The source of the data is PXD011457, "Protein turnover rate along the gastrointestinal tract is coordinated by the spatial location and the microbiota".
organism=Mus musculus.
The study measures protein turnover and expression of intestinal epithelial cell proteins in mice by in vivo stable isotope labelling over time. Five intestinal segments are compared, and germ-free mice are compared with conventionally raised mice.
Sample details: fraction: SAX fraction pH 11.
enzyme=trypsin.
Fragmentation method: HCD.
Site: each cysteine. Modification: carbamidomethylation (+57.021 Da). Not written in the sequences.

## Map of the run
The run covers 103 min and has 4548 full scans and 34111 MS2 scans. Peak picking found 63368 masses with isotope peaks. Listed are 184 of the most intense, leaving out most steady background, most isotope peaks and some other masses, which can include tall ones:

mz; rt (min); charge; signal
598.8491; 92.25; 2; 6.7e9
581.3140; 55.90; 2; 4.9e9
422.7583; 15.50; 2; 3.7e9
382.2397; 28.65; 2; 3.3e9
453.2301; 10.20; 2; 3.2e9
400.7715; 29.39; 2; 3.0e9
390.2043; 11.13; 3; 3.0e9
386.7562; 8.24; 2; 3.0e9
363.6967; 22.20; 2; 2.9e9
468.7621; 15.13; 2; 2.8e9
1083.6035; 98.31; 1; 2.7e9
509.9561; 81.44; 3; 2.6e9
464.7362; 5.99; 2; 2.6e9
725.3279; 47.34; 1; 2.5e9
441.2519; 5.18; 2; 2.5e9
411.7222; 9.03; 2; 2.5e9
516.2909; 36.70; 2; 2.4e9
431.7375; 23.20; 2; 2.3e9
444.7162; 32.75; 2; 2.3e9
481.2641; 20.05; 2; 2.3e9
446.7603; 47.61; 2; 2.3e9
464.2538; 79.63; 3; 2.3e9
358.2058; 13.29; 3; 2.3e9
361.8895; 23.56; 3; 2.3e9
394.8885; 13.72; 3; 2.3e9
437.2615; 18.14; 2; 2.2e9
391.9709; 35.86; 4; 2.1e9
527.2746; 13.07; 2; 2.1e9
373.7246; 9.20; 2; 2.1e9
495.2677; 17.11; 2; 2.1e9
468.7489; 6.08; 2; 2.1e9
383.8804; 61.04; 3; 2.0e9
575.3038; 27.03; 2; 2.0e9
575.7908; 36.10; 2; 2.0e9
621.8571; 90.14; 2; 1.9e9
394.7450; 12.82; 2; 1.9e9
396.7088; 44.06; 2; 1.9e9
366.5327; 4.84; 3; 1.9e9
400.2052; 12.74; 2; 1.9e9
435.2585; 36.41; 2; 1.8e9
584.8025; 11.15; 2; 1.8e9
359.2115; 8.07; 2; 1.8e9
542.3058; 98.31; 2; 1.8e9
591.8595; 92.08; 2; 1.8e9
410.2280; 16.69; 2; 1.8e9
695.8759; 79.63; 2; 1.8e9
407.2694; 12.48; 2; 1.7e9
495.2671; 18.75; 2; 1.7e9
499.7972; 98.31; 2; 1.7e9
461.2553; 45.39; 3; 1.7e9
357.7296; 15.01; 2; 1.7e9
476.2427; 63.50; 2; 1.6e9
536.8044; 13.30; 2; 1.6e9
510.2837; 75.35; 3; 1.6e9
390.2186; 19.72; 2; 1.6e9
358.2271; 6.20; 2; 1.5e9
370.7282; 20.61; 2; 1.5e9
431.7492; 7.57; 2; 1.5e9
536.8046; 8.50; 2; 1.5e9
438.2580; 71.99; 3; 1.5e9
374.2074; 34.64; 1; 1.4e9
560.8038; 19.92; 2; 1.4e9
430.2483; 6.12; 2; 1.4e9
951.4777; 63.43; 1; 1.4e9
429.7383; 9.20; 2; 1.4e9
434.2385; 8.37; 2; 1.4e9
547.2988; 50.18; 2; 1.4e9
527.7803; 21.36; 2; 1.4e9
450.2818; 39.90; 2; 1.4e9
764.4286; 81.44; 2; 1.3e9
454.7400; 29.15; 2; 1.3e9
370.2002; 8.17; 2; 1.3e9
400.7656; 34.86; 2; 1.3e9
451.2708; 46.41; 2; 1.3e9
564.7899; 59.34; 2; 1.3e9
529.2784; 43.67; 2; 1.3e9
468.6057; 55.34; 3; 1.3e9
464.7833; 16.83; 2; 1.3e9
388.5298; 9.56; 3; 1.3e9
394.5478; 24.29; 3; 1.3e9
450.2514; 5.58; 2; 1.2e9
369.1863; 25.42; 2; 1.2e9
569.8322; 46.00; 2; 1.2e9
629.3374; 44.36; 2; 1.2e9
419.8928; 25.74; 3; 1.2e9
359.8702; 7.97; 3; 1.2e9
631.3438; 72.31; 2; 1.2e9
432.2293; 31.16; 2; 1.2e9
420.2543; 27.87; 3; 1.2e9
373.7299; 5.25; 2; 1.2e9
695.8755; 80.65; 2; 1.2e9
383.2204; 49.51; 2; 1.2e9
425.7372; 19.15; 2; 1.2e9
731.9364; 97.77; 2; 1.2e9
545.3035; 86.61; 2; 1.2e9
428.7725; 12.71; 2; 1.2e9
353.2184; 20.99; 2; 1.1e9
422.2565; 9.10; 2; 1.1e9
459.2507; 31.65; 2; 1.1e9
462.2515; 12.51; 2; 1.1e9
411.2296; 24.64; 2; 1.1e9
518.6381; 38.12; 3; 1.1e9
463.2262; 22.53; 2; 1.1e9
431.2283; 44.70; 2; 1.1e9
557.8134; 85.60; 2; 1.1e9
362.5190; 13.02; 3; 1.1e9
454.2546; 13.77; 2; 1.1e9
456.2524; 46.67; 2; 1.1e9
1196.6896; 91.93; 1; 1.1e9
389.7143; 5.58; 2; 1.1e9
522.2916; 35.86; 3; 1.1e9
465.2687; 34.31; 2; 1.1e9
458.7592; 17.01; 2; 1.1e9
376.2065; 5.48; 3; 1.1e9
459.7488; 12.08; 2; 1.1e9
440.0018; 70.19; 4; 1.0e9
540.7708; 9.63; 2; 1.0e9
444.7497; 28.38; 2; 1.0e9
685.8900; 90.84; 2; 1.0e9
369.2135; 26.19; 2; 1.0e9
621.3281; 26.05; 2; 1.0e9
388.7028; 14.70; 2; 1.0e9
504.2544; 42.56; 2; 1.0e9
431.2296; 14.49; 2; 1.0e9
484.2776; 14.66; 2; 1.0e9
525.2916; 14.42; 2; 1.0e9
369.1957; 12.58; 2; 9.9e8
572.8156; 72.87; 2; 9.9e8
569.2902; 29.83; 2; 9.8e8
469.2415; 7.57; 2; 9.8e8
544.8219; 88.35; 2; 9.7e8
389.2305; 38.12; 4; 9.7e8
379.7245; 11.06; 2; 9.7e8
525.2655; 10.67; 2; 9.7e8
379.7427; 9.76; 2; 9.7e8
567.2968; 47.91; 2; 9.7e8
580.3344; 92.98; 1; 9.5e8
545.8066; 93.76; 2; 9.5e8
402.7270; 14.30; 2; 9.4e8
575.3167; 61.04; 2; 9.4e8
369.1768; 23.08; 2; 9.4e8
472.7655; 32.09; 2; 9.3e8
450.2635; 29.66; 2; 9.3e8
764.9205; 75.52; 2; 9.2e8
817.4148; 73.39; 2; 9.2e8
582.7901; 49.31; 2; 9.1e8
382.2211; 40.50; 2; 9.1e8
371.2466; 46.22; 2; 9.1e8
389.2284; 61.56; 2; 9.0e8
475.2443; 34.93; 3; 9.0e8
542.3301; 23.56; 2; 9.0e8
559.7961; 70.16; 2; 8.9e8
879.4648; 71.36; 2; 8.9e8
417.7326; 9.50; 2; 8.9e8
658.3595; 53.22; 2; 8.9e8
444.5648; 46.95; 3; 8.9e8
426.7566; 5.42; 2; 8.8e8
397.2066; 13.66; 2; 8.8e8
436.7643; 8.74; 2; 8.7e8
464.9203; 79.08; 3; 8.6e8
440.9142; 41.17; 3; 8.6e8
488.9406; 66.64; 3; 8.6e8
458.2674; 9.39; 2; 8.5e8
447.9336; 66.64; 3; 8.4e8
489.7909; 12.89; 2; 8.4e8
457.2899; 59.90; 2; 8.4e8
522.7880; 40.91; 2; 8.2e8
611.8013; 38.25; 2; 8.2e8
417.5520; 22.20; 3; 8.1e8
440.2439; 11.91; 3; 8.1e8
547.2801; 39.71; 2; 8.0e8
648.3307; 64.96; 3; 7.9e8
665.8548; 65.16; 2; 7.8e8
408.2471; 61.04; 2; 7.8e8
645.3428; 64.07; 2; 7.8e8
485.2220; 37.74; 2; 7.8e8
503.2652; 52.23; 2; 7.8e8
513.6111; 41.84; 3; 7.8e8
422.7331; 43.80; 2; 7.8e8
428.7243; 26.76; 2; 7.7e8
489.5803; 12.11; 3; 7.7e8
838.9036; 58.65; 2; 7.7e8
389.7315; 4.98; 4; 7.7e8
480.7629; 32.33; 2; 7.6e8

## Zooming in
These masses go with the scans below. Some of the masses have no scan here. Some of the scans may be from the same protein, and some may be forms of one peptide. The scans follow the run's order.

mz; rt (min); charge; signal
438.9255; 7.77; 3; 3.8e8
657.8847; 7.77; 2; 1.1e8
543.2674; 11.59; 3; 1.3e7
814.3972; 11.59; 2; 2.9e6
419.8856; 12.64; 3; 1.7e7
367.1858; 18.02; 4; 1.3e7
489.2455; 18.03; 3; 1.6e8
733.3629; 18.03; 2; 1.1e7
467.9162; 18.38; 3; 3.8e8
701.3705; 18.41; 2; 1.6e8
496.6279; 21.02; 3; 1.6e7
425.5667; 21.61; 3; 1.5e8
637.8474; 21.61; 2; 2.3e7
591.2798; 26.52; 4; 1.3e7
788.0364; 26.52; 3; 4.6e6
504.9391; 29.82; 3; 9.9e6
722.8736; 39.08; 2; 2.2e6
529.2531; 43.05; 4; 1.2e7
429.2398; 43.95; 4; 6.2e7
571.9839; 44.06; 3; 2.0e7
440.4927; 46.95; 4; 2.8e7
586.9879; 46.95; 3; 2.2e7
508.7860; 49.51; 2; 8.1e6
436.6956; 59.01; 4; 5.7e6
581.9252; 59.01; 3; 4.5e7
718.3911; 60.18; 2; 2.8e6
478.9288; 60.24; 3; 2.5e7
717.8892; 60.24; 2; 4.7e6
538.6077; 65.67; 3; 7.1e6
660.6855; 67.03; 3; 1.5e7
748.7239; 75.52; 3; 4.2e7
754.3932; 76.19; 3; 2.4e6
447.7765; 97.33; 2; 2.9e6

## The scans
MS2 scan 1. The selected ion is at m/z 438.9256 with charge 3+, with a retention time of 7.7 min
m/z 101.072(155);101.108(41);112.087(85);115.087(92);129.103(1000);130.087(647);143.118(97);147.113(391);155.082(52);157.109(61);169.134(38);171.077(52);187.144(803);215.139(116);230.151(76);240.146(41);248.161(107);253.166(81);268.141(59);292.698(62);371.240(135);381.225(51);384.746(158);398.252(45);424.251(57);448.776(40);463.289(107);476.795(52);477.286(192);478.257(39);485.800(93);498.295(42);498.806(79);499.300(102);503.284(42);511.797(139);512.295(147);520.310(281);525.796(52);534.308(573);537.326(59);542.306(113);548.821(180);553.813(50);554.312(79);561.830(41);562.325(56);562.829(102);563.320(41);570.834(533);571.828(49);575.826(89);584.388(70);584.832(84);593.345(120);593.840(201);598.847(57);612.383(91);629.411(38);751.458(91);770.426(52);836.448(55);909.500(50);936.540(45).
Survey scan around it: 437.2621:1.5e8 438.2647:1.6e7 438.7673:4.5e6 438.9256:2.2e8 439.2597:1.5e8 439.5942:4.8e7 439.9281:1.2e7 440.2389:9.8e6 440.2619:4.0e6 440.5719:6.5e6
Explained peaks: [(147.113, "y1"), (248.161, "y2"), (215.139, "b2"), (371.240, "b3"), (499.300, "b4"), (612.383, "b5"), (384.746, "b6++"), (448.776, "b7++"), (477.286, "b8++"), (534.308, "b9++"), (584.832, "b10++"), (129.103, "y1-H2O"), (130.087, "y1-NH3"), (230.151, "y2-H2O"), (542.306, "y9-NH3++"), (598.847, "y10-NH3++"), (751.458, "b6-NH3"), (936.540, "b8-NH3"), (525.796, "b9-NH3++"), (575.826, "b10-H2O++"), (187.144, "a2"), (584.388, "a5"), (398.252, "internal LRQ"), (101.072, "Imm-Q"), (101.108, "Imm-K"), (112.087, "Imm-R-NH3")]
First choice: TLRQIRQGNTK
Posterior probability: 99%
Protein: Ezrin (Ezr, P26040) (or a close relative)

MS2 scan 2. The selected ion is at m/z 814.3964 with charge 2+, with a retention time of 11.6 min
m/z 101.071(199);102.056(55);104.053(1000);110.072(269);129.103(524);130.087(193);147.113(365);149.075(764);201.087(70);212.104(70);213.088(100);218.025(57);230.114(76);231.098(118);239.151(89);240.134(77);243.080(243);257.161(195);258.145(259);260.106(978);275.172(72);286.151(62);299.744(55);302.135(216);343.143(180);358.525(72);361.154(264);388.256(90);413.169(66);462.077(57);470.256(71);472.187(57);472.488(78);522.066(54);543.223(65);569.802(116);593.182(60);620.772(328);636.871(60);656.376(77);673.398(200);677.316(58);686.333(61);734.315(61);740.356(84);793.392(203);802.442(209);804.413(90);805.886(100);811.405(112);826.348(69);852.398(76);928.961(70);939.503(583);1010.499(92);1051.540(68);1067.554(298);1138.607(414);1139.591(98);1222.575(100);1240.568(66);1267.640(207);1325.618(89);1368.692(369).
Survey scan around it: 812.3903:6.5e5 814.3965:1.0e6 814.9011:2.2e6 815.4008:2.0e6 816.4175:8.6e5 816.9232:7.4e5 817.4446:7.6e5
Explained peaks: [(147.113, "y1"), (275.172, "y2"), (388.256, "y3"), (673.398, "y5"), (802.442, "y6"), (939.503, "y7"), (470.256, "y7++"), (1067.554, "y8"), (1138.607, "y9"), (569.802, "y9++"), (1267.640, "y10"), (1368.692, "y11"), (260.106, "b2"), (361.154, "b3"), (826.348, "b7"), (620.772, "b10++"), (677.316, "b11++"), (129.103, "y1-H2O"), (130.087, "y1-NH3"), (257.161, "y2-H2O"), (258.145, "y2-NH3"), (656.376, "y5-NH3"), (740.356, "y12-NH3++"), (243.080, "b2-NH3"), (343.143, "b3-H2O"), (472.187, "b4-H2O"), (543.223, "b5-H2O"), (805.886, "precursor-NH3++"), (201.087, "internal EA"), (212.104, "internal QT-H2O"), (213.088, "internal TE-H2O"), (230.114, "internal QT"), (231.098, "internal TE"), (286.151, "internal ER"), (302.135, "internal TEA"), (101.071, "Imm-Q"), (102.056, "Imm-E"), (104.053, "Imm-M"), (110.072, "Imm-H")]
First choice: MQTEAQHERELQK
Posterior probability: 99%
Protein: Serine/threonine-protein kinase TAO3 (Taok3, Q8BYC6)

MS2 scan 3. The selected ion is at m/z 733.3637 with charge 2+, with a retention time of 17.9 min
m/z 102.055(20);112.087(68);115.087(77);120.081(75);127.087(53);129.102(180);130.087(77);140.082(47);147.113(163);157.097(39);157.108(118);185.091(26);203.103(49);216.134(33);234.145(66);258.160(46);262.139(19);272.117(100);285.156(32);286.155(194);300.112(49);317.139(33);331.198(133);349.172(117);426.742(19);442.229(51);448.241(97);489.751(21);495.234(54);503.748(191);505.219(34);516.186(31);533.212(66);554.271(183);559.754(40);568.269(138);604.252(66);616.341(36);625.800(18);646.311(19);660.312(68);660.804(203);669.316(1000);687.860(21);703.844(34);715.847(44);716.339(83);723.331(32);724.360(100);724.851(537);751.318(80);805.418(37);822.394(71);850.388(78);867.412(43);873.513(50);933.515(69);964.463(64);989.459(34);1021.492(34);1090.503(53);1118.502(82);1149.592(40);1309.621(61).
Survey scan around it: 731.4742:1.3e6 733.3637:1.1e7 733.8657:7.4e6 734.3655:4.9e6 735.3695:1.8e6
Explained peaks: [(147.113, "y1"), (234.145, "y2"), (331.198, "y3"), (616.341, "y5"), (933.515, "y8"), (1149.592, "y10"), (1309.621, "y11"), (317.139, "b2"), (533.212, "b4"), (604.252, "b5"), (751.318, "b6"), (850.388, "b7"), (503.748, "b8++"), (568.269, "b9++"), (660.312, "b11++"), (129.102, "y1-H2O"), (130.087, "y1-NH3"), (216.134, "y2-H2O"), (442.229, "y4-H2O"), (646.311, "y11-H2O++"), (300.112, "b2-NH3"), (516.186, "b4-NH3"), (989.459, "b8-NH3"), (495.234, "b8-NH3++"), (1118.502, "b9-NH3"), (559.754, "b9-NH3++"), (505.219, "a4"), (822.394, "a7"), (724.360, "precursor-H2O++"), (724.851, "precursor-NH3++"), (157.097, "internal PS-CO"), (185.091, "internal PS"), (102.055, "Imm-E"), (112.087, "Imm-R-NH3"), (120.081, "Imm-F")]
First choice: RCSEAFVREPSK
Posterior probability: 99%
Protein: Carnitine O-palmitoyltransferase 2, mitochondrial (Cpt2, P52825)

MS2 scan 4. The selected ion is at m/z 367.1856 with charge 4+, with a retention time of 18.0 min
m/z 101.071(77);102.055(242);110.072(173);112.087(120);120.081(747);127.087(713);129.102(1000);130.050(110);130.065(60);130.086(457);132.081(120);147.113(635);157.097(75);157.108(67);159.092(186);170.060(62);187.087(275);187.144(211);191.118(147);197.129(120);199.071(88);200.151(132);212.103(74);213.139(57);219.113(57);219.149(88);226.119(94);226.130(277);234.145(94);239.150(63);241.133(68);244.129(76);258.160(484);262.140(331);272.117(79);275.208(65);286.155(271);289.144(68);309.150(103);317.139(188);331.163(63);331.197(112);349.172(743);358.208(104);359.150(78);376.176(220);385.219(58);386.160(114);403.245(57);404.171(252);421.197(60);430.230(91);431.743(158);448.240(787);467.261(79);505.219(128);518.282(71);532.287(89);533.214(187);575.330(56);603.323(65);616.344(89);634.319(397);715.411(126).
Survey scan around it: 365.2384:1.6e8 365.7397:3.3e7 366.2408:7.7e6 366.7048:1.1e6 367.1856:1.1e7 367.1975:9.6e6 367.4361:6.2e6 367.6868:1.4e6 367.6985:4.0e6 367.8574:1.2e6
Same neutral mass as scan 3, in a different charge state and at about the same time. The peaks in common include that scan's b2, b4, y1, y2, y3 and y5.
Explained peaks: [(147.113, "y1"), (234.145, "y2"), (331.197, "y3"), (616.344, "y5"), (715.411, "y6"), (358.208, "y6++"), (431.743, "y7++"), (467.261, "y8++"), (317.139, "b2"), (404.171, "b3"), (533.214, "b4"), (129.102, "y1-H2O"), (130.086, "y1-NH3"), (157.097, "y3-H2O++"), (386.160, "b3-H2O"), (289.144, "a2"), (376.176, "a3"), (505.219, "a4"), (385.219, "internal VRE"), (403.245, "internal FVR"), (532.287, "internal FVRE"), (102.055, "Imm-E"), (112.087, "Imm-R-NH3"), (120.081, "Imm-F")]
First choice: RCSEAFVREPSK
Posterior probability: 99%
Protein: Carnitine O-palmitoyltransferase 2, mitochondrial (Cpt2, P52825)

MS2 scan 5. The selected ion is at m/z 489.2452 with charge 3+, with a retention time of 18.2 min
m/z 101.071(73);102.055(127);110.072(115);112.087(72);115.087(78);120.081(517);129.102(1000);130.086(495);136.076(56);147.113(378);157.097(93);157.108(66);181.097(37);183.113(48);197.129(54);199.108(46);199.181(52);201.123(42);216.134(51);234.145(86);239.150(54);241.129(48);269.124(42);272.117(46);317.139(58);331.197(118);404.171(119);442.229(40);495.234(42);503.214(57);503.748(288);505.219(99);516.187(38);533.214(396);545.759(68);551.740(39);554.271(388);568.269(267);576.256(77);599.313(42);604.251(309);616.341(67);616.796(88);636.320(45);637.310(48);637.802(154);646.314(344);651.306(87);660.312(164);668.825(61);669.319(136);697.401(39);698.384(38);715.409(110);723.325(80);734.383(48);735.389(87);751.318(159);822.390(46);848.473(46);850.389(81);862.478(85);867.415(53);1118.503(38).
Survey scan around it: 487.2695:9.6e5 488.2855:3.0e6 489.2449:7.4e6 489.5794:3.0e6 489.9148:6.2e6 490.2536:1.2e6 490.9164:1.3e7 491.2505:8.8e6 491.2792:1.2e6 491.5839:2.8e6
Same neutral mass as scan 4, at another charge and at about the same time. Shared peaks include that scan's b2, b3, b4, y1, y2, y3, y5 and y6.
Explained peaks: [(147.113, "y1"), (234.145, "y2"), (331.197, "y3"), (616.341, "y5"), (715.409, "y6"), (862.478, "y7"), (317.139, "b2"), (404.171, "b3"), (533.214, "b4"), (604.251, "b5"), (751.318, "b6"), (850.389, "b7"), (503.748, "b8++"), (568.269, "b9++"), (616.796, "b10++"), (660.312, "b11++"), (129.102, "y1-H2O"), (130.086, "y1-NH3"), (216.134, "y2-H2O"), (157.097, "y3-H2O++"), (442.229, "y4-H2O"), (599.313, "y5-NH3"), (697.401, "y6-H2O"), (698.384, "y6-NH3"), (646.314, "y11-H2O++"), (516.187, "b4-NH3"), (495.234, "b8-NH3++"), (1118.503, "b9-NH3"), (651.306, "b11-H2O++"), (505.219, "a4"), (576.256, "a5"), (723.325, "a6"), (822.390, "a7"), (102.055, "Imm-E"), (112.087, "Imm-R-NH3"), (120.081, "Imm-F")]
First choice: RCSEAFVREPSK
Posterior probability: 99%
Protein: Carnitine O-palmitoyltransferase 2, mitochondrial (Cpt2, P52825)

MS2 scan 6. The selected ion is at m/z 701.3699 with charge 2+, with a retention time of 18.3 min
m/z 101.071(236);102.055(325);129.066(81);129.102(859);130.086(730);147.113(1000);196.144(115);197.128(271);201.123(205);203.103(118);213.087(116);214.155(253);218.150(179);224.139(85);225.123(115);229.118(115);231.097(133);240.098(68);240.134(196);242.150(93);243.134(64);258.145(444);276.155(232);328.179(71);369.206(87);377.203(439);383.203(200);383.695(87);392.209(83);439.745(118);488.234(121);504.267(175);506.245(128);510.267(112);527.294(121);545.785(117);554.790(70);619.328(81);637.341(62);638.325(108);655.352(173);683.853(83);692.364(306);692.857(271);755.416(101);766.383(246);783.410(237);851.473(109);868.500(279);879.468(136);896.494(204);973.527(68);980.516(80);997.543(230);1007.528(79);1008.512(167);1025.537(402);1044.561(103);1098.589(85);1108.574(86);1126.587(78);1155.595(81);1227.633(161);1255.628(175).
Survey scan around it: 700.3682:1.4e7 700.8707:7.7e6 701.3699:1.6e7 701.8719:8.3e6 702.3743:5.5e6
Explained peaks: [(147.113, "y1"), (276.155, "y2"), (377.203, "y3"), (506.245, "y4"), (619.328, "y5"), (637.341, "y10++"), (242.150, "b2"), (527.294, "b4"), (655.352, "b5"), (328.179, "b5++"), (783.410, "b6"), (392.209, "b6++"), (896.494, "b7"), (1025.537, "b8"), (1126.587, "b9"), (1255.628, "b10"), (129.102, "y1-H2O"), (130.086, "y1-NH3"), (258.145, "y2-H2O"), (488.234, "y4-H2O"), (224.139, "b2-H2O"), (225.123, "b2-NH3"), (510.267, "b4-NH3"), (638.325, "b5-NH3"), (766.383, "b6-NH3"), (383.203, "b6-H2O++"), (383.695, "b6-NH3++"), (879.468, "b7-NH3"), (439.745, "b7-H2O++"), (1007.528, "b8-H2O"), (1008.512, "b8-NH3"), (504.267, "b8-H2O++"), (1108.574, "b9-H2O"), (554.790, "b9-H2O++"), (101.071, "a1"), (214.155, "a2"), (755.416, "a6"), (868.500, "a7"), (997.543, "a8"), (1098.589, "a9"), (1227.633, "a10"), (692.364, "precursor-H2O++"), (692.857, "precursor-NH3++"), (203.103, "internal ET-CO"), (213.087, "internal ET-H2O"), (231.097, "internal ET"), (243.134, "internal LE"), (102.055, "Imm-E")]
First choice: QLERQQLETEK
Posterior probability: 99%
Protein: Ezrin (Ezr, P26040)

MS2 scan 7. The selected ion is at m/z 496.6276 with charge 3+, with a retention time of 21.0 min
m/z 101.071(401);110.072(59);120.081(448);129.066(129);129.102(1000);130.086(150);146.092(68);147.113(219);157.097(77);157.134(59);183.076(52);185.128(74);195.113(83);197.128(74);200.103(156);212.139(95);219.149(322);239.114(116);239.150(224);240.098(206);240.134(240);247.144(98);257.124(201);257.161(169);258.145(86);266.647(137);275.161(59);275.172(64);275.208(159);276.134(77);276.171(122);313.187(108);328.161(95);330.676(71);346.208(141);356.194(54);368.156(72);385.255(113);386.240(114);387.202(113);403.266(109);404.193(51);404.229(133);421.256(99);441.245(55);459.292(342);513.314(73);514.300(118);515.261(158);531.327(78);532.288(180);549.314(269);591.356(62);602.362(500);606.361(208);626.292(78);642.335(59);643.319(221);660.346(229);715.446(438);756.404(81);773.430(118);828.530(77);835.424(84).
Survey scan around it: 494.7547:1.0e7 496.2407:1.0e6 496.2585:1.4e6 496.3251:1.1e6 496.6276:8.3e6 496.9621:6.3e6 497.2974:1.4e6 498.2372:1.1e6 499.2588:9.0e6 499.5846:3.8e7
Explained peaks: [(147.113, "y1"), (275.208, "y2"), (403.266, "y3"), (531.327, "y4"), (602.362, "y5"), (715.446, "y6"), (828.530, "y7"), (276.171, "b2"), (404.229, "b3"), (532.288, "b4"), (266.647, "b4++"), (660.346, "b5"), (330.676, "b5++"), (773.430, "b6"), (129.102, "y1-H2O"), (130.086, "y1-NH3"), (385.255, "y3-H2O"), (386.240, "y3-NH3"), (513.314, "y4-H2O"), (514.300, "y4-NH3"), (387.202, "b3-NH3"), (515.261, "b4-NH3"), (642.335, "b5-H2O"), (643.319, "b5-NH3"), (756.404, "b6-NH3"), (313.187, "internal LAQ"), (328.161, "internal AQQ"), (404.193, "internal FQQ"), (441.245, "internal LAQQ"), (101.071, "Imm-Q"), (120.081, "Imm-F")]
First choice: KFQQQILAQQKK
Posterior probability: 99%
Protein: Serine/threonine-protein kinase TAO3 (Taok3, Q8BYC6)

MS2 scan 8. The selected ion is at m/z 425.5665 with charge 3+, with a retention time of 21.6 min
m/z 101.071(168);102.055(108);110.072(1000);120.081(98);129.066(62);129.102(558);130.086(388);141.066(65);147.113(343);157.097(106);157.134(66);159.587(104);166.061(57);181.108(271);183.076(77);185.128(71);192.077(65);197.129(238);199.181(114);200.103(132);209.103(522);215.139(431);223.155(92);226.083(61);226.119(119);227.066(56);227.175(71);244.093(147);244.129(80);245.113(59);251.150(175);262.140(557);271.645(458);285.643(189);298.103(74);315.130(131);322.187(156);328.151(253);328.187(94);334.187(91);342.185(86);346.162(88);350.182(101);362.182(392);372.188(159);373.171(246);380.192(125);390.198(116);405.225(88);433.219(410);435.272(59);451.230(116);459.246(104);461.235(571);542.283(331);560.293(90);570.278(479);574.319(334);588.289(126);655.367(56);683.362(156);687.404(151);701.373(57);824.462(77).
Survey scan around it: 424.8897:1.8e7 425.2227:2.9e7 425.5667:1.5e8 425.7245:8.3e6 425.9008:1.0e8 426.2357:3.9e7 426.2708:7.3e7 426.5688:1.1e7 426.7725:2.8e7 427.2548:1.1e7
Explained peaks: [(147.113, "y1"), (262.140, "y2"), (390.198, "y3"), (461.235, "y4"), (574.319, "y5"), (687.404, "y6"), (824.462, "y7"), (380.192, "b3"), (451.230, "b4"), (226.119, "b4++"), (588.289, "b5"), (701.373, "b6"), (129.102, "y1-H2O"), (130.086, "y1-NH3"), (244.129, "y2-H2O"), (245.113, "y2-NH3"), (372.188, "y3-H2O"), (373.171, "y3-NH3"), (362.182, "b3-H2O"), (433.219, "b4-H2O"), (570.278, "b5-H2O"), (285.643, "b5-H2O++"), (683.362, "b6-H2O"), (342.185, "b6-H2O++"), (102.055, "a1"), (215.139, "a2"), (560.293, "a5"), (157.134, "internal LA-CO"), (181.108, "internal HA-CO"), (185.128, "internal LA"), (199.181, "internal LL-CO"), (200.103, "internal AQ"), (209.103, "internal HA"), (223.155, "internal LH-CO"), (227.175, "internal LL"), (244.093, "internal QD"), (251.150, "internal LH"), (315.130, "internal AQD"), (322.187, "internal LHA"), (346.162, "internal HAH"), (435.272, "internal AHLL"), (459.246, "internal LHAH"), (101.071, "Imm-Q"), (110.072, "Imm-H")]
First choice: ELHAHLLAQDK
Posterior probability: 99%
Protein: Carnitine O-palmitoyltransferase 2, mitochondrial (Cpt2, P52825)

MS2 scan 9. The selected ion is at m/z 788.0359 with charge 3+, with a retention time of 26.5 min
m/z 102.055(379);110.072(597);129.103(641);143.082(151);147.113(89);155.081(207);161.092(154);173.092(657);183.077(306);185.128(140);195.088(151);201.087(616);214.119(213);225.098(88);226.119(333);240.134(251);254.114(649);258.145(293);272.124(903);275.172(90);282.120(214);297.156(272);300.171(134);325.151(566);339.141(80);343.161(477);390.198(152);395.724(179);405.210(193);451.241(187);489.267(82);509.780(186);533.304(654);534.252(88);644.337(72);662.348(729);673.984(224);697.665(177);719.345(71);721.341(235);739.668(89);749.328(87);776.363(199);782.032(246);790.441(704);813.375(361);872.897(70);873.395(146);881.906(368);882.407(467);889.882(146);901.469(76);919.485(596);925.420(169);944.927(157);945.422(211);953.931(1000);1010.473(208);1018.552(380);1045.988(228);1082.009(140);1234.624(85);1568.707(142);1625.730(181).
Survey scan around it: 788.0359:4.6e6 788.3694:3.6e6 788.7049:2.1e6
Explained peaks: [(147.113, "y1"), (533.304, "y4"), (662.348, "y5"), (790.441, "y6"), (395.724, "y6++"), (919.485, "y7"), (1018.552, "y8"), (509.780, "y8++"), (1234.624, "y10"), (1625.730, "y14"), (813.375, "y14++"), (881.906, "y15++"), (925.420, "y16++"), (953.931, "y17++"), (1010.473, "y18++"), (1045.988, "y19++"), (697.665, "y19+++"), (721.341, "y20+++"), (201.087, "b2"), (272.124, "b3"), (343.161, "b4"), (129.103, "y1-H2O"), (258.145, "y2-H2O"), (644.337, "y5-H2O"), (901.469, "y7-H2O"), (451.241, "y7-H2O++"), (872.897, "y15-H2O++"), (873.395, "y15-NH3++"), (944.927, "y17-H2O++"), (945.422, "y17-NH3++"), (183.077, "b2-H2O"), (254.114, "b3-H2O"), (325.151, "b4-H2O"), (719.345, "b8-H2O"), (776.363, "b9-H2O"), (102.055, "a1"), (173.092, "a2"), (782.032, "precursor-H2O+++"), (143.082, "internal AA"), (185.128, "internal AL"), (195.088, "internal HG"), (214.119, "internal AAA"), (225.098, "internal SH"), (282.120, "internal GSH"), (339.141, "internal GSHG"), (110.072, "Imm-H"), (882.407, "y15++ isotope")]
First choice: EAAALGSHGSCSSEVEKETREK
Posterior probability: 99%
Protein: V-type proton ATPase subunit G 1 (Atp6v1g1, Q9CR51)

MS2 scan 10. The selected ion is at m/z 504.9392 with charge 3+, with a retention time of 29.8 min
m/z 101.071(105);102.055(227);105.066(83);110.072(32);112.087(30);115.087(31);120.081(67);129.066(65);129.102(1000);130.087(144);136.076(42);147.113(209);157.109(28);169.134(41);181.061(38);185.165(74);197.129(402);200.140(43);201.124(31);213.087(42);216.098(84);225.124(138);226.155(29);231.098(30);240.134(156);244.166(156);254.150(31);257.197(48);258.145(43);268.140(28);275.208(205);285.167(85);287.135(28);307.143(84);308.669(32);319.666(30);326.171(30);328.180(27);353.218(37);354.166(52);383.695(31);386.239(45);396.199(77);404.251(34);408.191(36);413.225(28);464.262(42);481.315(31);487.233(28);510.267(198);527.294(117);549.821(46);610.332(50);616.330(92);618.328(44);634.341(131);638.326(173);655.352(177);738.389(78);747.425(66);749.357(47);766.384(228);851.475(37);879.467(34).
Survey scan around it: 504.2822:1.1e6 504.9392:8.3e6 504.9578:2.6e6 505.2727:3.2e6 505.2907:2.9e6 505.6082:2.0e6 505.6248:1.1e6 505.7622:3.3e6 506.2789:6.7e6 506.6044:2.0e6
Explained peaks: [(147.113, "y1"), (275.208, "y2"), (404.251, "y3"), (634.341, "y5"), (747.425, "y6"), (225.124, "b2"), (354.166, "b3"), (510.267, "b4"), (638.326, "b5"), (319.666, "b5++"), (766.384, "b6"), (383.695, "b6++"), (879.467, "b7"), (129.102, "y1-H2O"), (130.087, "y1-NH3"), (257.197, "y2-H2O"), (386.239, "y3-H2O"), (616.330, "y5-H2O"), (308.669, "y5-H2O++"), (749.357, "b6-NH3"), (197.129, "a2"), (326.171, "a3"), (610.332, "a5"), (738.389, "a6"), (851.475, "a7"), (413.225, "internal RQQ"), (527.294, "internal LERQ"), (101.071, "Imm-Q"), (102.055, "Imm-E"), (112.087, "Imm-R-NH3")]
First choice: [Gln->pyro-Glu]-QLERQQLETEKK
Posterior probability: 99%
Protein: Ezrin (Ezr, P26040)

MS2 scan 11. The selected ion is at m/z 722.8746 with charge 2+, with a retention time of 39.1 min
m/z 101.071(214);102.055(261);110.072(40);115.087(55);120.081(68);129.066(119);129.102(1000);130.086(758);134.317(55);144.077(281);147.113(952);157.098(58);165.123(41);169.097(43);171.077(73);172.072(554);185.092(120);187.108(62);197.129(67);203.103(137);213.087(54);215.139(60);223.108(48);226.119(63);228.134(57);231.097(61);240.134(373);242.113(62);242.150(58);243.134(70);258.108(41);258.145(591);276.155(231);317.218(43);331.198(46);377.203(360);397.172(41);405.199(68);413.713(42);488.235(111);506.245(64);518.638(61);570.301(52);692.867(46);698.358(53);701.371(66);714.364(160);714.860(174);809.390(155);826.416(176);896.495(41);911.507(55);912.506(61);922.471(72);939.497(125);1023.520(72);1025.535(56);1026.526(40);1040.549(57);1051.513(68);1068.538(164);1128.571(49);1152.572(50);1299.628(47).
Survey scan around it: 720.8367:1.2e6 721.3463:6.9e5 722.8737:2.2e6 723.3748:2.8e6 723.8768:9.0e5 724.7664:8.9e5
Relative to scan 6, the neutral mass is about 43.01 Da heavier. Shared peaks include that scan's y1, y2, y3 and y4. Shifted by that mass, divided by the ion's charge: scan 6's b4 to 570.301, b5 to 698.358, b6 to 826.416, b6++ to 413.713, b7 to 939.497.
Explained peaks: [(147.113, "y1"), (276.155, "y2"), (377.203, "y3"), (506.245, "y4"), (172.072, "b1"), (570.301, "b4"), (698.358, "b5"), (826.416, "b6"), (413.713, "b6++"), (939.497, "b7"), (1068.538, "b8"), (129.102, "y1-H2O"), (130.086, "y1-NH3"), (258.145, "y2-H2O"), (488.235, "y4-H2O"), (397.172, "b3-NH3"), (809.390, "b6-NH3"), (405.199, "b6-NH3++"), (922.471, "b7-NH3"), (1051.513, "b8-NH3"), (1152.572, "b9-NH3"), (144.077, "a1"), (911.507, "a7"), (1040.549, "a8"), (714.364, "precursor-NH3++"), (203.103, "internal ET-CO"), (213.087, "internal ET-H2O"), (215.139, "internal LE-CO"), (231.097, "internal ET"), (242.150, "internal QL"), (243.134, "internal LE"), (101.071, "Imm-Q"), (102.055, "Imm-E"), (714.860, "precursor-NH3++ isotope"), (912.506, "a7 isotope")]
First choice: [Carbamyl]-QLERQQLETEK
Posterior probability: 60%
Protein: Ezrin (Ezr, P26040), if the peptide is right

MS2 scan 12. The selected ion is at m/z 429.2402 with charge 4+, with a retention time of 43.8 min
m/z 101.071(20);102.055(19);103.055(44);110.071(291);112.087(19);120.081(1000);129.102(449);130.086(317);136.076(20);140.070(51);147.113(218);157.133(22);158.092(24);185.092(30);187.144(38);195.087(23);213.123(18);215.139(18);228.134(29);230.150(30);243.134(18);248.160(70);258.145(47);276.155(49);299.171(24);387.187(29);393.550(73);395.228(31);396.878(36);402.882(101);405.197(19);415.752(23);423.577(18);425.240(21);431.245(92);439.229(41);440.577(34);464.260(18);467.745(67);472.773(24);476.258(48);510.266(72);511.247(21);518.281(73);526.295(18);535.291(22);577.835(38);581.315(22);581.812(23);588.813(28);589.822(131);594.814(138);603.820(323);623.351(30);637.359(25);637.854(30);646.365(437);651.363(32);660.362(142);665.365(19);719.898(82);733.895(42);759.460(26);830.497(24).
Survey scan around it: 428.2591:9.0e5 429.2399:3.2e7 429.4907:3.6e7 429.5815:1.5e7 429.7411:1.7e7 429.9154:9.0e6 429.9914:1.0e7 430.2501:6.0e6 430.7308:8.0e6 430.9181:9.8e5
Explained peaks: [(147.113, "y1"), (248.160, "y2"), (395.228, "y3"), (526.295, "y14+++"), (195.087, "b2"), (476.258, "b8++"), (603.820, "b11++"), (402.882, "b11+++"), (660.362, "b12++"), (440.577, "b12+++"), (733.895, "b13++"), (129.102, "y1-H2O"), (130.086, "y1-NH3"), (230.150, "y2-H2O"), (623.351, "y11-NH3++"), (467.745, "b8-NH3++"), (594.814, "b11-H2O++"), (187.144, "internal TI-CO"), (215.139, "internal TI"), (102.055, "Imm-E"), (110.071, "Imm-H"), (112.087, "Imm-R-NH3"), (120.081, "Imm-F")]
First choice: HGRTETIRPASIFTK
Posterior probability: 99%
Protein: Carnitine O-palmitoyltransferase 2, mitochondrial (Cpt2, P52825)

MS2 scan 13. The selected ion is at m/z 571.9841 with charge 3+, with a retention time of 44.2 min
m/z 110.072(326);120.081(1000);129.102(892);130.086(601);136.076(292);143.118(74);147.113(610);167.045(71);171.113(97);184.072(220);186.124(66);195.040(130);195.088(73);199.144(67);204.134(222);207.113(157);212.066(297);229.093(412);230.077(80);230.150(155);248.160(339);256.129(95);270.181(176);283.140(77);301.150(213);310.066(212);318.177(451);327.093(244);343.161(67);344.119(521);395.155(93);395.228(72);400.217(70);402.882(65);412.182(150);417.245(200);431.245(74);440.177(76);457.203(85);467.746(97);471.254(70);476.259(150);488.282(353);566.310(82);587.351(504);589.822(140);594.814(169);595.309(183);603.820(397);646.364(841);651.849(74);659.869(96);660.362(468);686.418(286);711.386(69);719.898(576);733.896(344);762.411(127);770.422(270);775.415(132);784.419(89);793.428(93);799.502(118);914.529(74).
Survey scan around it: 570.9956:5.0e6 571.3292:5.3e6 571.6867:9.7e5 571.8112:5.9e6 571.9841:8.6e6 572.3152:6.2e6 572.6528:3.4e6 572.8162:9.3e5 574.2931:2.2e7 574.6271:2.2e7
Same neutral mass as scan 12, at another charge and at about the same time. Recurring here: scan 12's b2, b8++, b11++, b12++, b13++, y1, y2 and y3.
Explained peaks: [(147.113, "y1"), (248.160, "y2"), (395.228, "y3"), (195.088, "b2"), (476.259, "b8++"), (603.820, "b11++"), (660.362, "b12++"), (733.896, "b13++"), (784.419, "b14++"), (129.102, "y1-H2O"), (130.086, "y1-NH3"), (230.150, "y2-H2O"), (467.746, "b8-NH3++"), (594.814, "b11-H2O++"), (595.309, "b11-NH3++"), (651.849, "b12-NH3++"), (775.415, "b14-H2O++"), (566.310, "precursor-NH3+++"), (256.129, "internal PAS"), (110.072, "Imm-H"), (120.081, "Imm-F")]
First choice: HGRTETIRPASIFTK
Posterior probability: 90%
Protein: Carnitine O-palmitoyltransferase 2, mitochondrial (Cpt2, P52825)
Another precursor seems to contribute: NNDLVVAVNGK, charge 2, m/z 571.81; its peaks: y2 204.134, b2 229.093, y3 318.177, b3 344.119, y4 417.245, b4 457.203, y5 488.282, y6 587.351, y7 686.418, y8 799.502, y9 914.529

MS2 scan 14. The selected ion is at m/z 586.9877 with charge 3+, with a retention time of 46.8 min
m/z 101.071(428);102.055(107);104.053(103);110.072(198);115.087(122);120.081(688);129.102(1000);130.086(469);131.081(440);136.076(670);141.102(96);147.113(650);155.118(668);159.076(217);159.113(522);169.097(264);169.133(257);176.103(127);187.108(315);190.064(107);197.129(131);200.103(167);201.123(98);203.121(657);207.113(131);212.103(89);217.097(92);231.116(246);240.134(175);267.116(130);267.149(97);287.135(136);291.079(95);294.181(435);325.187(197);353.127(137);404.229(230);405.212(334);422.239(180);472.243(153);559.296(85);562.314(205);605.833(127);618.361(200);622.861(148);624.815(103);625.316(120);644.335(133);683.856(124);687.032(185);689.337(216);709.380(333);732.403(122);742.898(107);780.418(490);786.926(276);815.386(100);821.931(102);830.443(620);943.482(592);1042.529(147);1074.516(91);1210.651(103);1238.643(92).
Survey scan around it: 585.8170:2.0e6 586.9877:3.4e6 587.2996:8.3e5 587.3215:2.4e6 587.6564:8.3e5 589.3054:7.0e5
Explained peaks: [(147.113, "y1"), (294.181, "y2"), (422.239, "y3"), (618.361, "y5"), (732.403, "y6"), (622.861, "y10++"), (786.926, "y13++"), (830.443, "y14++"), (187.108, "b2"), (1238.643, "b11"), (129.102, "y1-H2O"), (130.086, "y1-NH3"), (404.229, "y3-H2O"), (405.212, "y3-NH3"), (742.898, "y12-NH3++"), (821.931, "y14-NH3++"), (169.097, "b2-H2O"), (240.134, "b3-H2O"), (159.113, "a2"), (1210.651, "a11"), (287.135, "internal SAQ"), (325.187, "internal PVQ"), (101.071, "Imm-Q"), (102.055, "Imm-E"), (120.081, "Imm-F")]
First choice: VSAQEVRKENPVQFK
Posterior probability: 99%
Protein: Ezrin (Ezr, P26040)

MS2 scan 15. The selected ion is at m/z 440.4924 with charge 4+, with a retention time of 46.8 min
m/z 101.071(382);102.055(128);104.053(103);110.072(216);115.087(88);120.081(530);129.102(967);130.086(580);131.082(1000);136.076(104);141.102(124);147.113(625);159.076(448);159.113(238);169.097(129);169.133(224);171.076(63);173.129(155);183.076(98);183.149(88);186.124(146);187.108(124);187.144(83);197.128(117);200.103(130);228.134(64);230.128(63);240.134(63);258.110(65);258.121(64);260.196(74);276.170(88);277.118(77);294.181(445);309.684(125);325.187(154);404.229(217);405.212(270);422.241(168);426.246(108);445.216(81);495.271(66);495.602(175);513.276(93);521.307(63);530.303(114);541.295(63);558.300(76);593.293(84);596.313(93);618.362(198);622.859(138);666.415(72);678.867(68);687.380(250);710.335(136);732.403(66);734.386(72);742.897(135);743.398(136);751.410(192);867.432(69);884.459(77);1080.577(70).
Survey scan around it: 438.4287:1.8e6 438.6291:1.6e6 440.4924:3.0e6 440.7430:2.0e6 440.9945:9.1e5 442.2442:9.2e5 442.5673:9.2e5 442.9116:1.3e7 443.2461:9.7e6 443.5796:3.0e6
The same neutral mass as scan 14, at another charge and at about the same time. The peaks in common include that scan's b2, y1, y2, y3, y5, y6 and y10++.
Explained peaks: [(147.113, "y1"), (294.181, "y2"), (422.241, "y3"), (521.307, "y4"), (618.362, "y5"), (309.684, "y5++"), (732.403, "y6"), (495.271, "y8++"), (622.859, "y10++"), (687.380, "y11++"), (751.410, "y12++"), (187.108, "b2"), (129.102, "y1-H2O"), (130.086, "y1-NH3"), (276.170, "y2-H2O"), (404.229, "y3-H2O"), (405.212, "y3-NH3"), (678.867, "y11-NH3++"), (742.897, "y12-NH3++"), (169.097, "b2-H2O"), (240.134, "b3-H2O"), (159.113, "a2"), (325.187, "internal PVQ"), (513.276, "internal QEVR"), (101.071, "Imm-Q"), (102.055, "Imm-E"), (120.081, "Imm-F"), (743.398, "y12-NH3++ isotope")]
First choice: VSAQEVRKENPVQFK
Posterior probability: 99%
Protein: Ezrin (Ezr, P26040)

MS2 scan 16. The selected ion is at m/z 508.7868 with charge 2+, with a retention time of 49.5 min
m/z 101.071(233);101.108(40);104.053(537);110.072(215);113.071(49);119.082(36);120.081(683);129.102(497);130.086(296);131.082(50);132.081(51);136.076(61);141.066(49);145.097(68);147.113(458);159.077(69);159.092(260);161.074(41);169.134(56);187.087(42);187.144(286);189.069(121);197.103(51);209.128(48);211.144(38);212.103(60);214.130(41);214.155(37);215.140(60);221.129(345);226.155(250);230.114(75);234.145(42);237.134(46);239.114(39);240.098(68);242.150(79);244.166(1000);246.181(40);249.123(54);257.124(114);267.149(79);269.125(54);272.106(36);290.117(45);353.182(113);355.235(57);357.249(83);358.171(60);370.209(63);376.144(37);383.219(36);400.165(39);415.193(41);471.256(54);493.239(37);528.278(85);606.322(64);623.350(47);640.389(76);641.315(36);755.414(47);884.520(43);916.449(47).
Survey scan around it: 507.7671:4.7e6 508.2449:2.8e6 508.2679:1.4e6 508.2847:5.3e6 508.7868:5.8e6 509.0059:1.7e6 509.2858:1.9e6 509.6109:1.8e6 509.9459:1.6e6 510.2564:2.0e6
Explained peaks: [(147.113, "y1"), (244.166, "y2"), (357.249, "y3"), (884.520, "y8"), (189.069, "b2"), (290.117, "b3"), (129.102, "y1-H2O"), (130.086, "y1-NH3"), (226.155, "y2-H2O"), (272.106, "b3-H2O"), (400.165, "b4-H2O"), (161.074, "a2"), (355.235, "internal QLI"), (358.171, "internal TQQ"), (370.209, "internal QQL"), (415.193, "internal GTQQ"), (471.256, "internal TQQL"), (101.071, "Imm-Q"), (101.108, "Imm-K"), (104.053, "Imm-M")]
First choice: MGTQQLIPK picked at isotope +1
Posterior probability: 99%
Protein: Rho guanine nucleotide exchange factor 16 (Arhgef16, Q3U5C8)

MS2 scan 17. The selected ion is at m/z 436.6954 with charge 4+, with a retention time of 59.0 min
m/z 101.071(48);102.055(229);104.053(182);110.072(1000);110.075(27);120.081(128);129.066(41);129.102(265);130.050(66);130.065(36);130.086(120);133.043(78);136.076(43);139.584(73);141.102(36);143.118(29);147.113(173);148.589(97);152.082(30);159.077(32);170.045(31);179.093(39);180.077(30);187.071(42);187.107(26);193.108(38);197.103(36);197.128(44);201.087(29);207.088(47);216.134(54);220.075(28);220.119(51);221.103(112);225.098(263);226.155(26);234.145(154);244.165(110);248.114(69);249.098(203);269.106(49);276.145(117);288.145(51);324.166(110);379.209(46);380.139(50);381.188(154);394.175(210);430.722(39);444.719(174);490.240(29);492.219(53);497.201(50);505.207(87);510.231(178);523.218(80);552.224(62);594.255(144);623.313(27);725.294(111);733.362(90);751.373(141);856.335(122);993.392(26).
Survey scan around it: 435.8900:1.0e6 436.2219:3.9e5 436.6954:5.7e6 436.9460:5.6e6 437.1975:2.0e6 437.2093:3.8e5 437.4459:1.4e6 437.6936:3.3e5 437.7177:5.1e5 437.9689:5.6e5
Explained peaks: [(147.113, "y1"), (234.145, "y2"), (394.175, "y3"), (523.218, "y4"), (594.255, "y5"), (725.294, "y6"), (856.335, "y7"), (993.392, "y8"), (497.201, "y8++"), (225.098, "b2"), (324.166, "b3"), (381.188, "b4"), (510.231, "b5"), (623.313, "b6"), (751.373, "b7"), (444.719, "b8++"), (129.102, "y1-H2O"), (130.086, "y1-NH3"), (216.134, "y2-H2O"), (505.207, "y4-H2O"), (552.224, "y9-H2O++"), (207.088, "b2-H2O"), (492.219, "b5-H2O"), (733.362, "b7-H2O"), (197.103, "a2"), (159.077, "internal GE-CO"), (187.071, "internal GE"), (187.107, "internal SV"), (201.087, "internal AE"), (269.106, "internal HM"), (379.209, "internal LQH"), (101.071, "Imm-Q"), (102.055, "Imm-E"), (104.053, "Imm-M"), (110.072, "Imm-H"), (133.043, "Imm-C(cam)")]
First choice: HSVGELQHMMAECSK
Posterior probability: 99%
Protein: Carnitine O-palmitoyltransferase 2, mitochondrial (Cpt2, P52825)

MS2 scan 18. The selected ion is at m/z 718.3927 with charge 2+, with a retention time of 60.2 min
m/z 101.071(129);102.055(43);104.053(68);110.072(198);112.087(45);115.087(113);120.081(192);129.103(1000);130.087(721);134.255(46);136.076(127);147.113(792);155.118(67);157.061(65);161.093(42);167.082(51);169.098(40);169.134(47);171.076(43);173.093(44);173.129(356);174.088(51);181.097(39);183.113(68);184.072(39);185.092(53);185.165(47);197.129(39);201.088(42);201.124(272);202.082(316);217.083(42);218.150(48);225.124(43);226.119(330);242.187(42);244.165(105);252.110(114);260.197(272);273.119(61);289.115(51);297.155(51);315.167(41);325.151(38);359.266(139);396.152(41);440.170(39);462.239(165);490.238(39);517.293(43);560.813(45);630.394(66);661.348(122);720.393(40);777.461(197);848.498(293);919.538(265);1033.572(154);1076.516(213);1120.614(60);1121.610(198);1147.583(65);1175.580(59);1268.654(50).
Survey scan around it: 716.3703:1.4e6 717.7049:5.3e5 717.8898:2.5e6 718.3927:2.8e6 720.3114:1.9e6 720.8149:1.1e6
Explained peaks: [(147.113, "y1"), (260.197, "y2"), (359.266, "y3"), (630.394, "y5"), (777.461, "y6"), (848.498, "y7"), (919.538, "y8"), (1033.572, "y9"), (517.293, "y9++"), (1120.614, "y10"), (560.813, "y10++"), (661.348, "y12++"), (201.124, "b2"), (315.167, "b3"), (1076.516, "b10"), (1175.580, "b11"), (129.103, "y1-H2O"), (130.087, "y1-NH3"), (242.187, "y2-H2O"), (183.113, "b2-H2O"), (297.155, "b3-H2O"), (173.129, "a2"), (1147.583, "a11"), (174.088, "internal SN-CO"), (184.072, "internal SN-H2O"), (202.082, "internal SN"), (273.119, "internal SNA"), (289.115, "internal SNS"), (490.238, "internal AFRD"), (112.087, "Imm-R-NH3"), (120.081, "Imm-F"), (1121.610, "y10 isotope")]
First choice: LSNSNAAFRDVLK picked at isotope +1
Posterior probability: 99%
Protein: Rho guanine nucleotide exchange factor 16 (Arhgef16, Q3U5C8)

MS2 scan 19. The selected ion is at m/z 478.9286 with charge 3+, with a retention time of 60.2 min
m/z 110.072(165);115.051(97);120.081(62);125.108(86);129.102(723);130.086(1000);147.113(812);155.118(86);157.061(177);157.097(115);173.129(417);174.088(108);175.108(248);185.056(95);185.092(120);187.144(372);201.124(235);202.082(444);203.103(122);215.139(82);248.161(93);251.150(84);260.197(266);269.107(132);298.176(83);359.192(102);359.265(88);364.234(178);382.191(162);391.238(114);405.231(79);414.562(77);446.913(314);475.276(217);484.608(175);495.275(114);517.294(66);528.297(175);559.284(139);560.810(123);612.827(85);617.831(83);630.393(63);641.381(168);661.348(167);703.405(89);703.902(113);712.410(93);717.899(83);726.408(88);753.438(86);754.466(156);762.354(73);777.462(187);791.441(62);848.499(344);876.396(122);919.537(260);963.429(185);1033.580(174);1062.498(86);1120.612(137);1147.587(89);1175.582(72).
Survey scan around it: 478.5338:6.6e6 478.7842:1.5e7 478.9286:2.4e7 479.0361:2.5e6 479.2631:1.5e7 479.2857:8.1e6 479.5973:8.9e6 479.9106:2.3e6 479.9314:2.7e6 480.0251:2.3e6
Explained peaks: [(147.113, "y1"), (260.197, "y2"), (359.265, "y3"), (630.393, "y5"), (777.462, "y6"), (848.499, "y7"), (919.537, "y8"), (1033.580, "y9"), (517.294, "y9++"), (1120.612, "y10"), (560.810, "y10++"), (617.831, "y11++"), (661.348, "y12++"), (201.124, "b2"), (1175.582, "b11"), (129.102, "y1-H2O"), (130.086, "y1-NH3"), (173.129, "a2"), (1147.587, "a11"), (120.081, "Imm-F")]
First choice: LSNSNAAFRDVLK
Posterior probability: 99%
Protein: Rho guanine nucleotide exchange factor 16 (Arhgef16, Q3U5C8)

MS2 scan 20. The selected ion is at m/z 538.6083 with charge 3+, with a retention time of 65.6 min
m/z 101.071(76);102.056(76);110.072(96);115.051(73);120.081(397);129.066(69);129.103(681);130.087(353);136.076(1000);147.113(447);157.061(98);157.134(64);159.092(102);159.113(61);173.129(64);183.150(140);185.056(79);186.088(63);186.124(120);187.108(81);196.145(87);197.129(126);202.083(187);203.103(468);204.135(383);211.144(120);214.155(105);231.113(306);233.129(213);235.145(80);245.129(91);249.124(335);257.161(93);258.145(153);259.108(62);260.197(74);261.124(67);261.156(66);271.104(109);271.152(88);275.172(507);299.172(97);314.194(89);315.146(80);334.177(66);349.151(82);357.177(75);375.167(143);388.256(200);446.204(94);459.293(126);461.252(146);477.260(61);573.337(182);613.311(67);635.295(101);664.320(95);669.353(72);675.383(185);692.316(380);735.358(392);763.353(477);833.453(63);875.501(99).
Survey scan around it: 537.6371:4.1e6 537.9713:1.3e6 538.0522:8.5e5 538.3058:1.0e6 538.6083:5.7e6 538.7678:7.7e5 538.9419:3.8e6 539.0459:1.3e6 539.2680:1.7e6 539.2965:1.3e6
Explained peaks: [(147.113, "y1"), (204.135, "y2"), (275.172, "y3"), (388.256, "y4"), (459.293, "y5"), (573.337, "y6"), (833.453, "y8"), (669.353, "y13++"), (129.103, "y1-H2O"), (130.087, "y1-NH3"), (186.124, "y2-H2O"), (187.108, "y2-NH3"), (257.161, "y3-H2O"), (258.145, "y3-NH3"), (259.108, "b2-H2O"), (635.295, "b5-H2O"), (692.316, "b6-H2O"), (763.353, "b7-H2O"), (102.056, "a1"), (249.124, "a2"), (101.071, "internal GA-CO"), (129.066, "internal GA"), (186.088, "internal NA"), (233.129, "internal PY-CO"), (261.124, "internal PY"), (271.152, "internal GRG"), (299.172, "internal NAL"), (349.151, "internal YNA"), (375.167, "internal PYN"), (446.204, "internal APYN"), (120.081, "Imm-F"), (136.076, "Imm-Y")]
First choice: EFYGRGAPYNALAGK
Posterior probability: 99%
Protein: Neudesin (Nenf, Q9CQ45)

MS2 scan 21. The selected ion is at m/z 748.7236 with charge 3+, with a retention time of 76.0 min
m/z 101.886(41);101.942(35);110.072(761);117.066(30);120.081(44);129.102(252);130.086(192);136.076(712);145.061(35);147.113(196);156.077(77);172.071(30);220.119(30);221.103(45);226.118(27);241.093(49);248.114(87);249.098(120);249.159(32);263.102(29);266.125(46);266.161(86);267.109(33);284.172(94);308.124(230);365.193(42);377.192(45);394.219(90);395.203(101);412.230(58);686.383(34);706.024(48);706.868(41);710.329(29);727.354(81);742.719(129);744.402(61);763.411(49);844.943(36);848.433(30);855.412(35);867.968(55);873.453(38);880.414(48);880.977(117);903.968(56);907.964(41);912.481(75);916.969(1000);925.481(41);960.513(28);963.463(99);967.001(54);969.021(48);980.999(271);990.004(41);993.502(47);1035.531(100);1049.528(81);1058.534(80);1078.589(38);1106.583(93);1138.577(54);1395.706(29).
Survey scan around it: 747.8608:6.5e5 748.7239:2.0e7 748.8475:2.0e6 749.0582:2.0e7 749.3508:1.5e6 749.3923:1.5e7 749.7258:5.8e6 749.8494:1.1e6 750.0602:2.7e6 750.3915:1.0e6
Explained peaks: [(147.113, "y1"), (284.172, "y2"), (412.230, "y3"), (1138.577, "y9"), (912.481, "y15++"), (969.021, "y16++"), (145.061, "b2"), (308.124, "b3"), (880.414, "b8"), (993.502, "b9"), (1106.583, "b10"), (744.402, "b13++"), (916.969, "b16++"), (980.999, "b17++"), (1049.528, "b18++"), (129.102, "y1-H2O"), (130.086, "y1-NH3"), (266.161, "y2-H2O"), (394.219, "y3-H2O"), (395.203, "y3-NH3"), (903.968, "y15-NH3++"), (960.513, "y16-NH3++"), (907.964, "b16-H2O++"), (117.066, "a2"), (1078.589, "a10"), (742.719, "precursor-H2O+++"), (226.118, "internal PQ"), (266.125, "internal QH"), (727.354, "internal PQRVMD"), (110.072, "Imm-H"), (136.076, "Imm-Y")]
First choice: SGYLSSERLIPQRVMDQHK
Posterior probability: 99%
Protein: Ezrin (Ezr, P26040)

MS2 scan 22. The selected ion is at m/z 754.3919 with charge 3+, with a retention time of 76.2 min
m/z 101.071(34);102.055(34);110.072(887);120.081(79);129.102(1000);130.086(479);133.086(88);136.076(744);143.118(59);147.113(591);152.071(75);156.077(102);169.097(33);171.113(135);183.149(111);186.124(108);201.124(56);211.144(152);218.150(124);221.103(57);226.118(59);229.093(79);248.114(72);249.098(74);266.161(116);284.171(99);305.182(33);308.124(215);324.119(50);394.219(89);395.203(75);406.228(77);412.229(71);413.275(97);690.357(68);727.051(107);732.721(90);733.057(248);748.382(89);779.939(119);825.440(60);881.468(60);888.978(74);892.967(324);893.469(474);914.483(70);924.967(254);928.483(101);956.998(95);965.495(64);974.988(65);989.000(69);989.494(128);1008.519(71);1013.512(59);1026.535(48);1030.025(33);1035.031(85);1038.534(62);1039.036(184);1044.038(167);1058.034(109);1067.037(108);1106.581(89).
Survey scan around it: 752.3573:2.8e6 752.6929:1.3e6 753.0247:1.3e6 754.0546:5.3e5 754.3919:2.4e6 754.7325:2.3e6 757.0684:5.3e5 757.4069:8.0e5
Explained peaks: [(147.113, "y1"), (284.171, "y2"), (412.229, "y3"), (308.124, "b3"), (1106.581, "b10"), (924.967, "b16++"), (989.000, "b17++"), (129.102, "y1-H2O"), (130.086, "y1-NH3"), (266.161, "y2-H2O"), (394.219, "y3-H2O"), (395.203, "y3-NH3"), (732.721, "precursor-CH4SO+++"), (748.382, "precursor-NH3+++"), (101.071, "Imm-Q"), (102.055, "Imm-E"), (110.072, "Imm-H"), (136.076, "Imm-Y"), (733.057, "precursor-CH4SO+++ isotope"), (989.494, "b17++ isotope")]
First choice: SGYLSSERLIPQRVM[Oxidation]DQHK picked at isotope +1
Posterior probability: 60%
Protein: Ezrin (Ezr, P26040), if the peptide is right

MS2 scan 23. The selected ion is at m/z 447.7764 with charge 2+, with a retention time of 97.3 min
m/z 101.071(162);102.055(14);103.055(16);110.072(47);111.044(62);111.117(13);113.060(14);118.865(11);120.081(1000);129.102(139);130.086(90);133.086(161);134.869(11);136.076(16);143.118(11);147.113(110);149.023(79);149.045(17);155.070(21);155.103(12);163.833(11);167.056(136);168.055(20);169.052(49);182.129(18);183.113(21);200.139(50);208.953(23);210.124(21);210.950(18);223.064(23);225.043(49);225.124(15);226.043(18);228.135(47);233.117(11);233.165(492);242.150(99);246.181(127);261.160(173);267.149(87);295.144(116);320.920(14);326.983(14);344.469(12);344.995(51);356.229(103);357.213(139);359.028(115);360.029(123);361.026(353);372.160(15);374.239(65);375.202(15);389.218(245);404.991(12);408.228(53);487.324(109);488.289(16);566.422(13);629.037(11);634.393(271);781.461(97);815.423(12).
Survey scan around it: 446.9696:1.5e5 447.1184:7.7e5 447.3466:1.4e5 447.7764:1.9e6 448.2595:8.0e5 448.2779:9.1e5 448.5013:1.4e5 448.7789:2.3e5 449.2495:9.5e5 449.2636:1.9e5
Explained peaks: [(147.113, "y1"), (246.181, "y2"), (374.239, "y3"), (487.324, "y4"), (634.393, "y5"), (781.461, "y6"), (261.160, "b2"), (408.228, "b3"), (129.102, "y1-H2O"), (130.086, "y1-NH3"), (356.229, "y3-H2O"), (357.213, "y3-NH3"), (233.165, "a2"), (200.139, "internal QV-CO"), (228.135, "internal QV"), (242.150, "internal LQ"), (267.149, "internal FF-CO"), (295.144, "internal FF"), (389.218, "internal FLQ"), (488.289, "internal FLQV"), (101.071, "Imm-Q"), (120.081, "Imm-F")]
First choice: LFFLQVK
Posterior probability: 99%
Protein: Ezrin (Ezr, P26040) (or a close relative)

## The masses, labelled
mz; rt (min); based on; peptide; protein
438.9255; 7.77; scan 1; TLRQIRQGNTK; Ezr (or a close relative)
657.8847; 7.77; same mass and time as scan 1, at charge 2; TLRQIRQGNTK; Ezr (or a close relative)
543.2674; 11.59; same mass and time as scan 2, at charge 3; MQTEAQHERELQK; Taok3
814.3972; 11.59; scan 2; MQTEAQHERELQK; Taok3
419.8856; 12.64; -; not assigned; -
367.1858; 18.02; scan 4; RCSEAFVREPSK; Cpt2
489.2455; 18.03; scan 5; RCSEAFVREPSK; Cpt2
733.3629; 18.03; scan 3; RCSEAFVREPSK; Cpt2
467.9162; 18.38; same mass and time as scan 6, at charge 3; QLERQQLETEK; Ezr
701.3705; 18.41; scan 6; QLERQQLETEK; Ezr
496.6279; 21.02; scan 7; KFQQQILAQQKK; Taok3
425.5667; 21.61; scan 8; ELHAHLLAQDK; Cpt2
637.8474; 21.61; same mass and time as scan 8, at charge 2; ELHAHLLAQDK; Cpt2
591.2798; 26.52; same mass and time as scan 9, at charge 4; EAAALGSHGSCSSEVEKETREK; Atp6v1g1
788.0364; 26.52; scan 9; EAAALGSHGSCSSEVEKETREK; Atp6v1g1
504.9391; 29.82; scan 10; [Gln->pyro-Glu]-QLERQQLETEKK; Ezr
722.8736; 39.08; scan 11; [Carbamyl]-QLERQQLETEK (uncertain); Ezr, if the peptide is right
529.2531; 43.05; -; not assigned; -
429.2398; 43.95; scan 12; HGRTETIRPASIFTK; Cpt2
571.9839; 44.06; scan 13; HGRTETIRPASIFTK; Cpt2
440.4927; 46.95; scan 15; VSAQEVRKENPVQFK; Ezr
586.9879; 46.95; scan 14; VSAQEVRKENPVQFK; Ezr
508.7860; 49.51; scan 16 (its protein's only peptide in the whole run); MGTQQLIPK picked at isotope +1; Arhgef16 (rests on one peptide)
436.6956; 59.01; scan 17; HSVGELQHMMAECSK; Cpt2
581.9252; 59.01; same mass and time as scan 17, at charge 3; HSVGELQHMMAECSK; Cpt2
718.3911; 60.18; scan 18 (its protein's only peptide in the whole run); LSNSNAAFRDVLK picked at isotope +1; Arhgef16 (rests on one peptide)
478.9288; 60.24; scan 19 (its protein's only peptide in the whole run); LSNSNAAFRDVLK; Arhgef16 (rests on one peptide)
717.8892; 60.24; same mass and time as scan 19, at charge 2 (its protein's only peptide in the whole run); LSNSNAAFRDVLK; Arhgef16 (rests on one peptide)
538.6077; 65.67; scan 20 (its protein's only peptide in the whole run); EFYGRGAPYNALAGK; Nenf (rests on one peptide)
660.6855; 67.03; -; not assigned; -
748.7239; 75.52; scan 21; SGYLSSERLIPQRVMDQHK; Ezr
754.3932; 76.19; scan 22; SGYLSSERLIPQRVM[Oxidation]DQHK picked at isotope +1 (uncertain); Ezr, if the peptide is right
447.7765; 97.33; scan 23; LFFLQVK; Ezr (or a close relative)

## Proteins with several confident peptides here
- Scans 1, 6, 10, 14, 15, 21 and 23: 6 peptides of Ezrin (Ezr, P26040). These scans cover residues 65-79, 101-107, 144-162, 317-328 and 567-577 of its 586 residues. 2 of the peptides could also come from a close relative. Scans 11 and 22 may belong here too.
- Scans 2 and 7: 2 peptides of Serine/threonine-protein kinase TAO3 (Taok3, Q8BYC6). These scans cover residues 532-543 and 818-830 of its 898 residues.
- Scans 3, 4, 5, 8, 12, 13 and 17: 4 peptides of Carnitine O-palmitoyltransferase 2, mitochondrial (Cpt2, P52825). These scans cover residues 94-104 and 496-537 of its 658 residues.
- Scans 16, 18 and 19: 2 peptides of Rho guanine nucleotide exchange factor 16 (Arhgef16, Q3U5C8). These scans cover residues 85-93 and 395-407 of its 713 residues.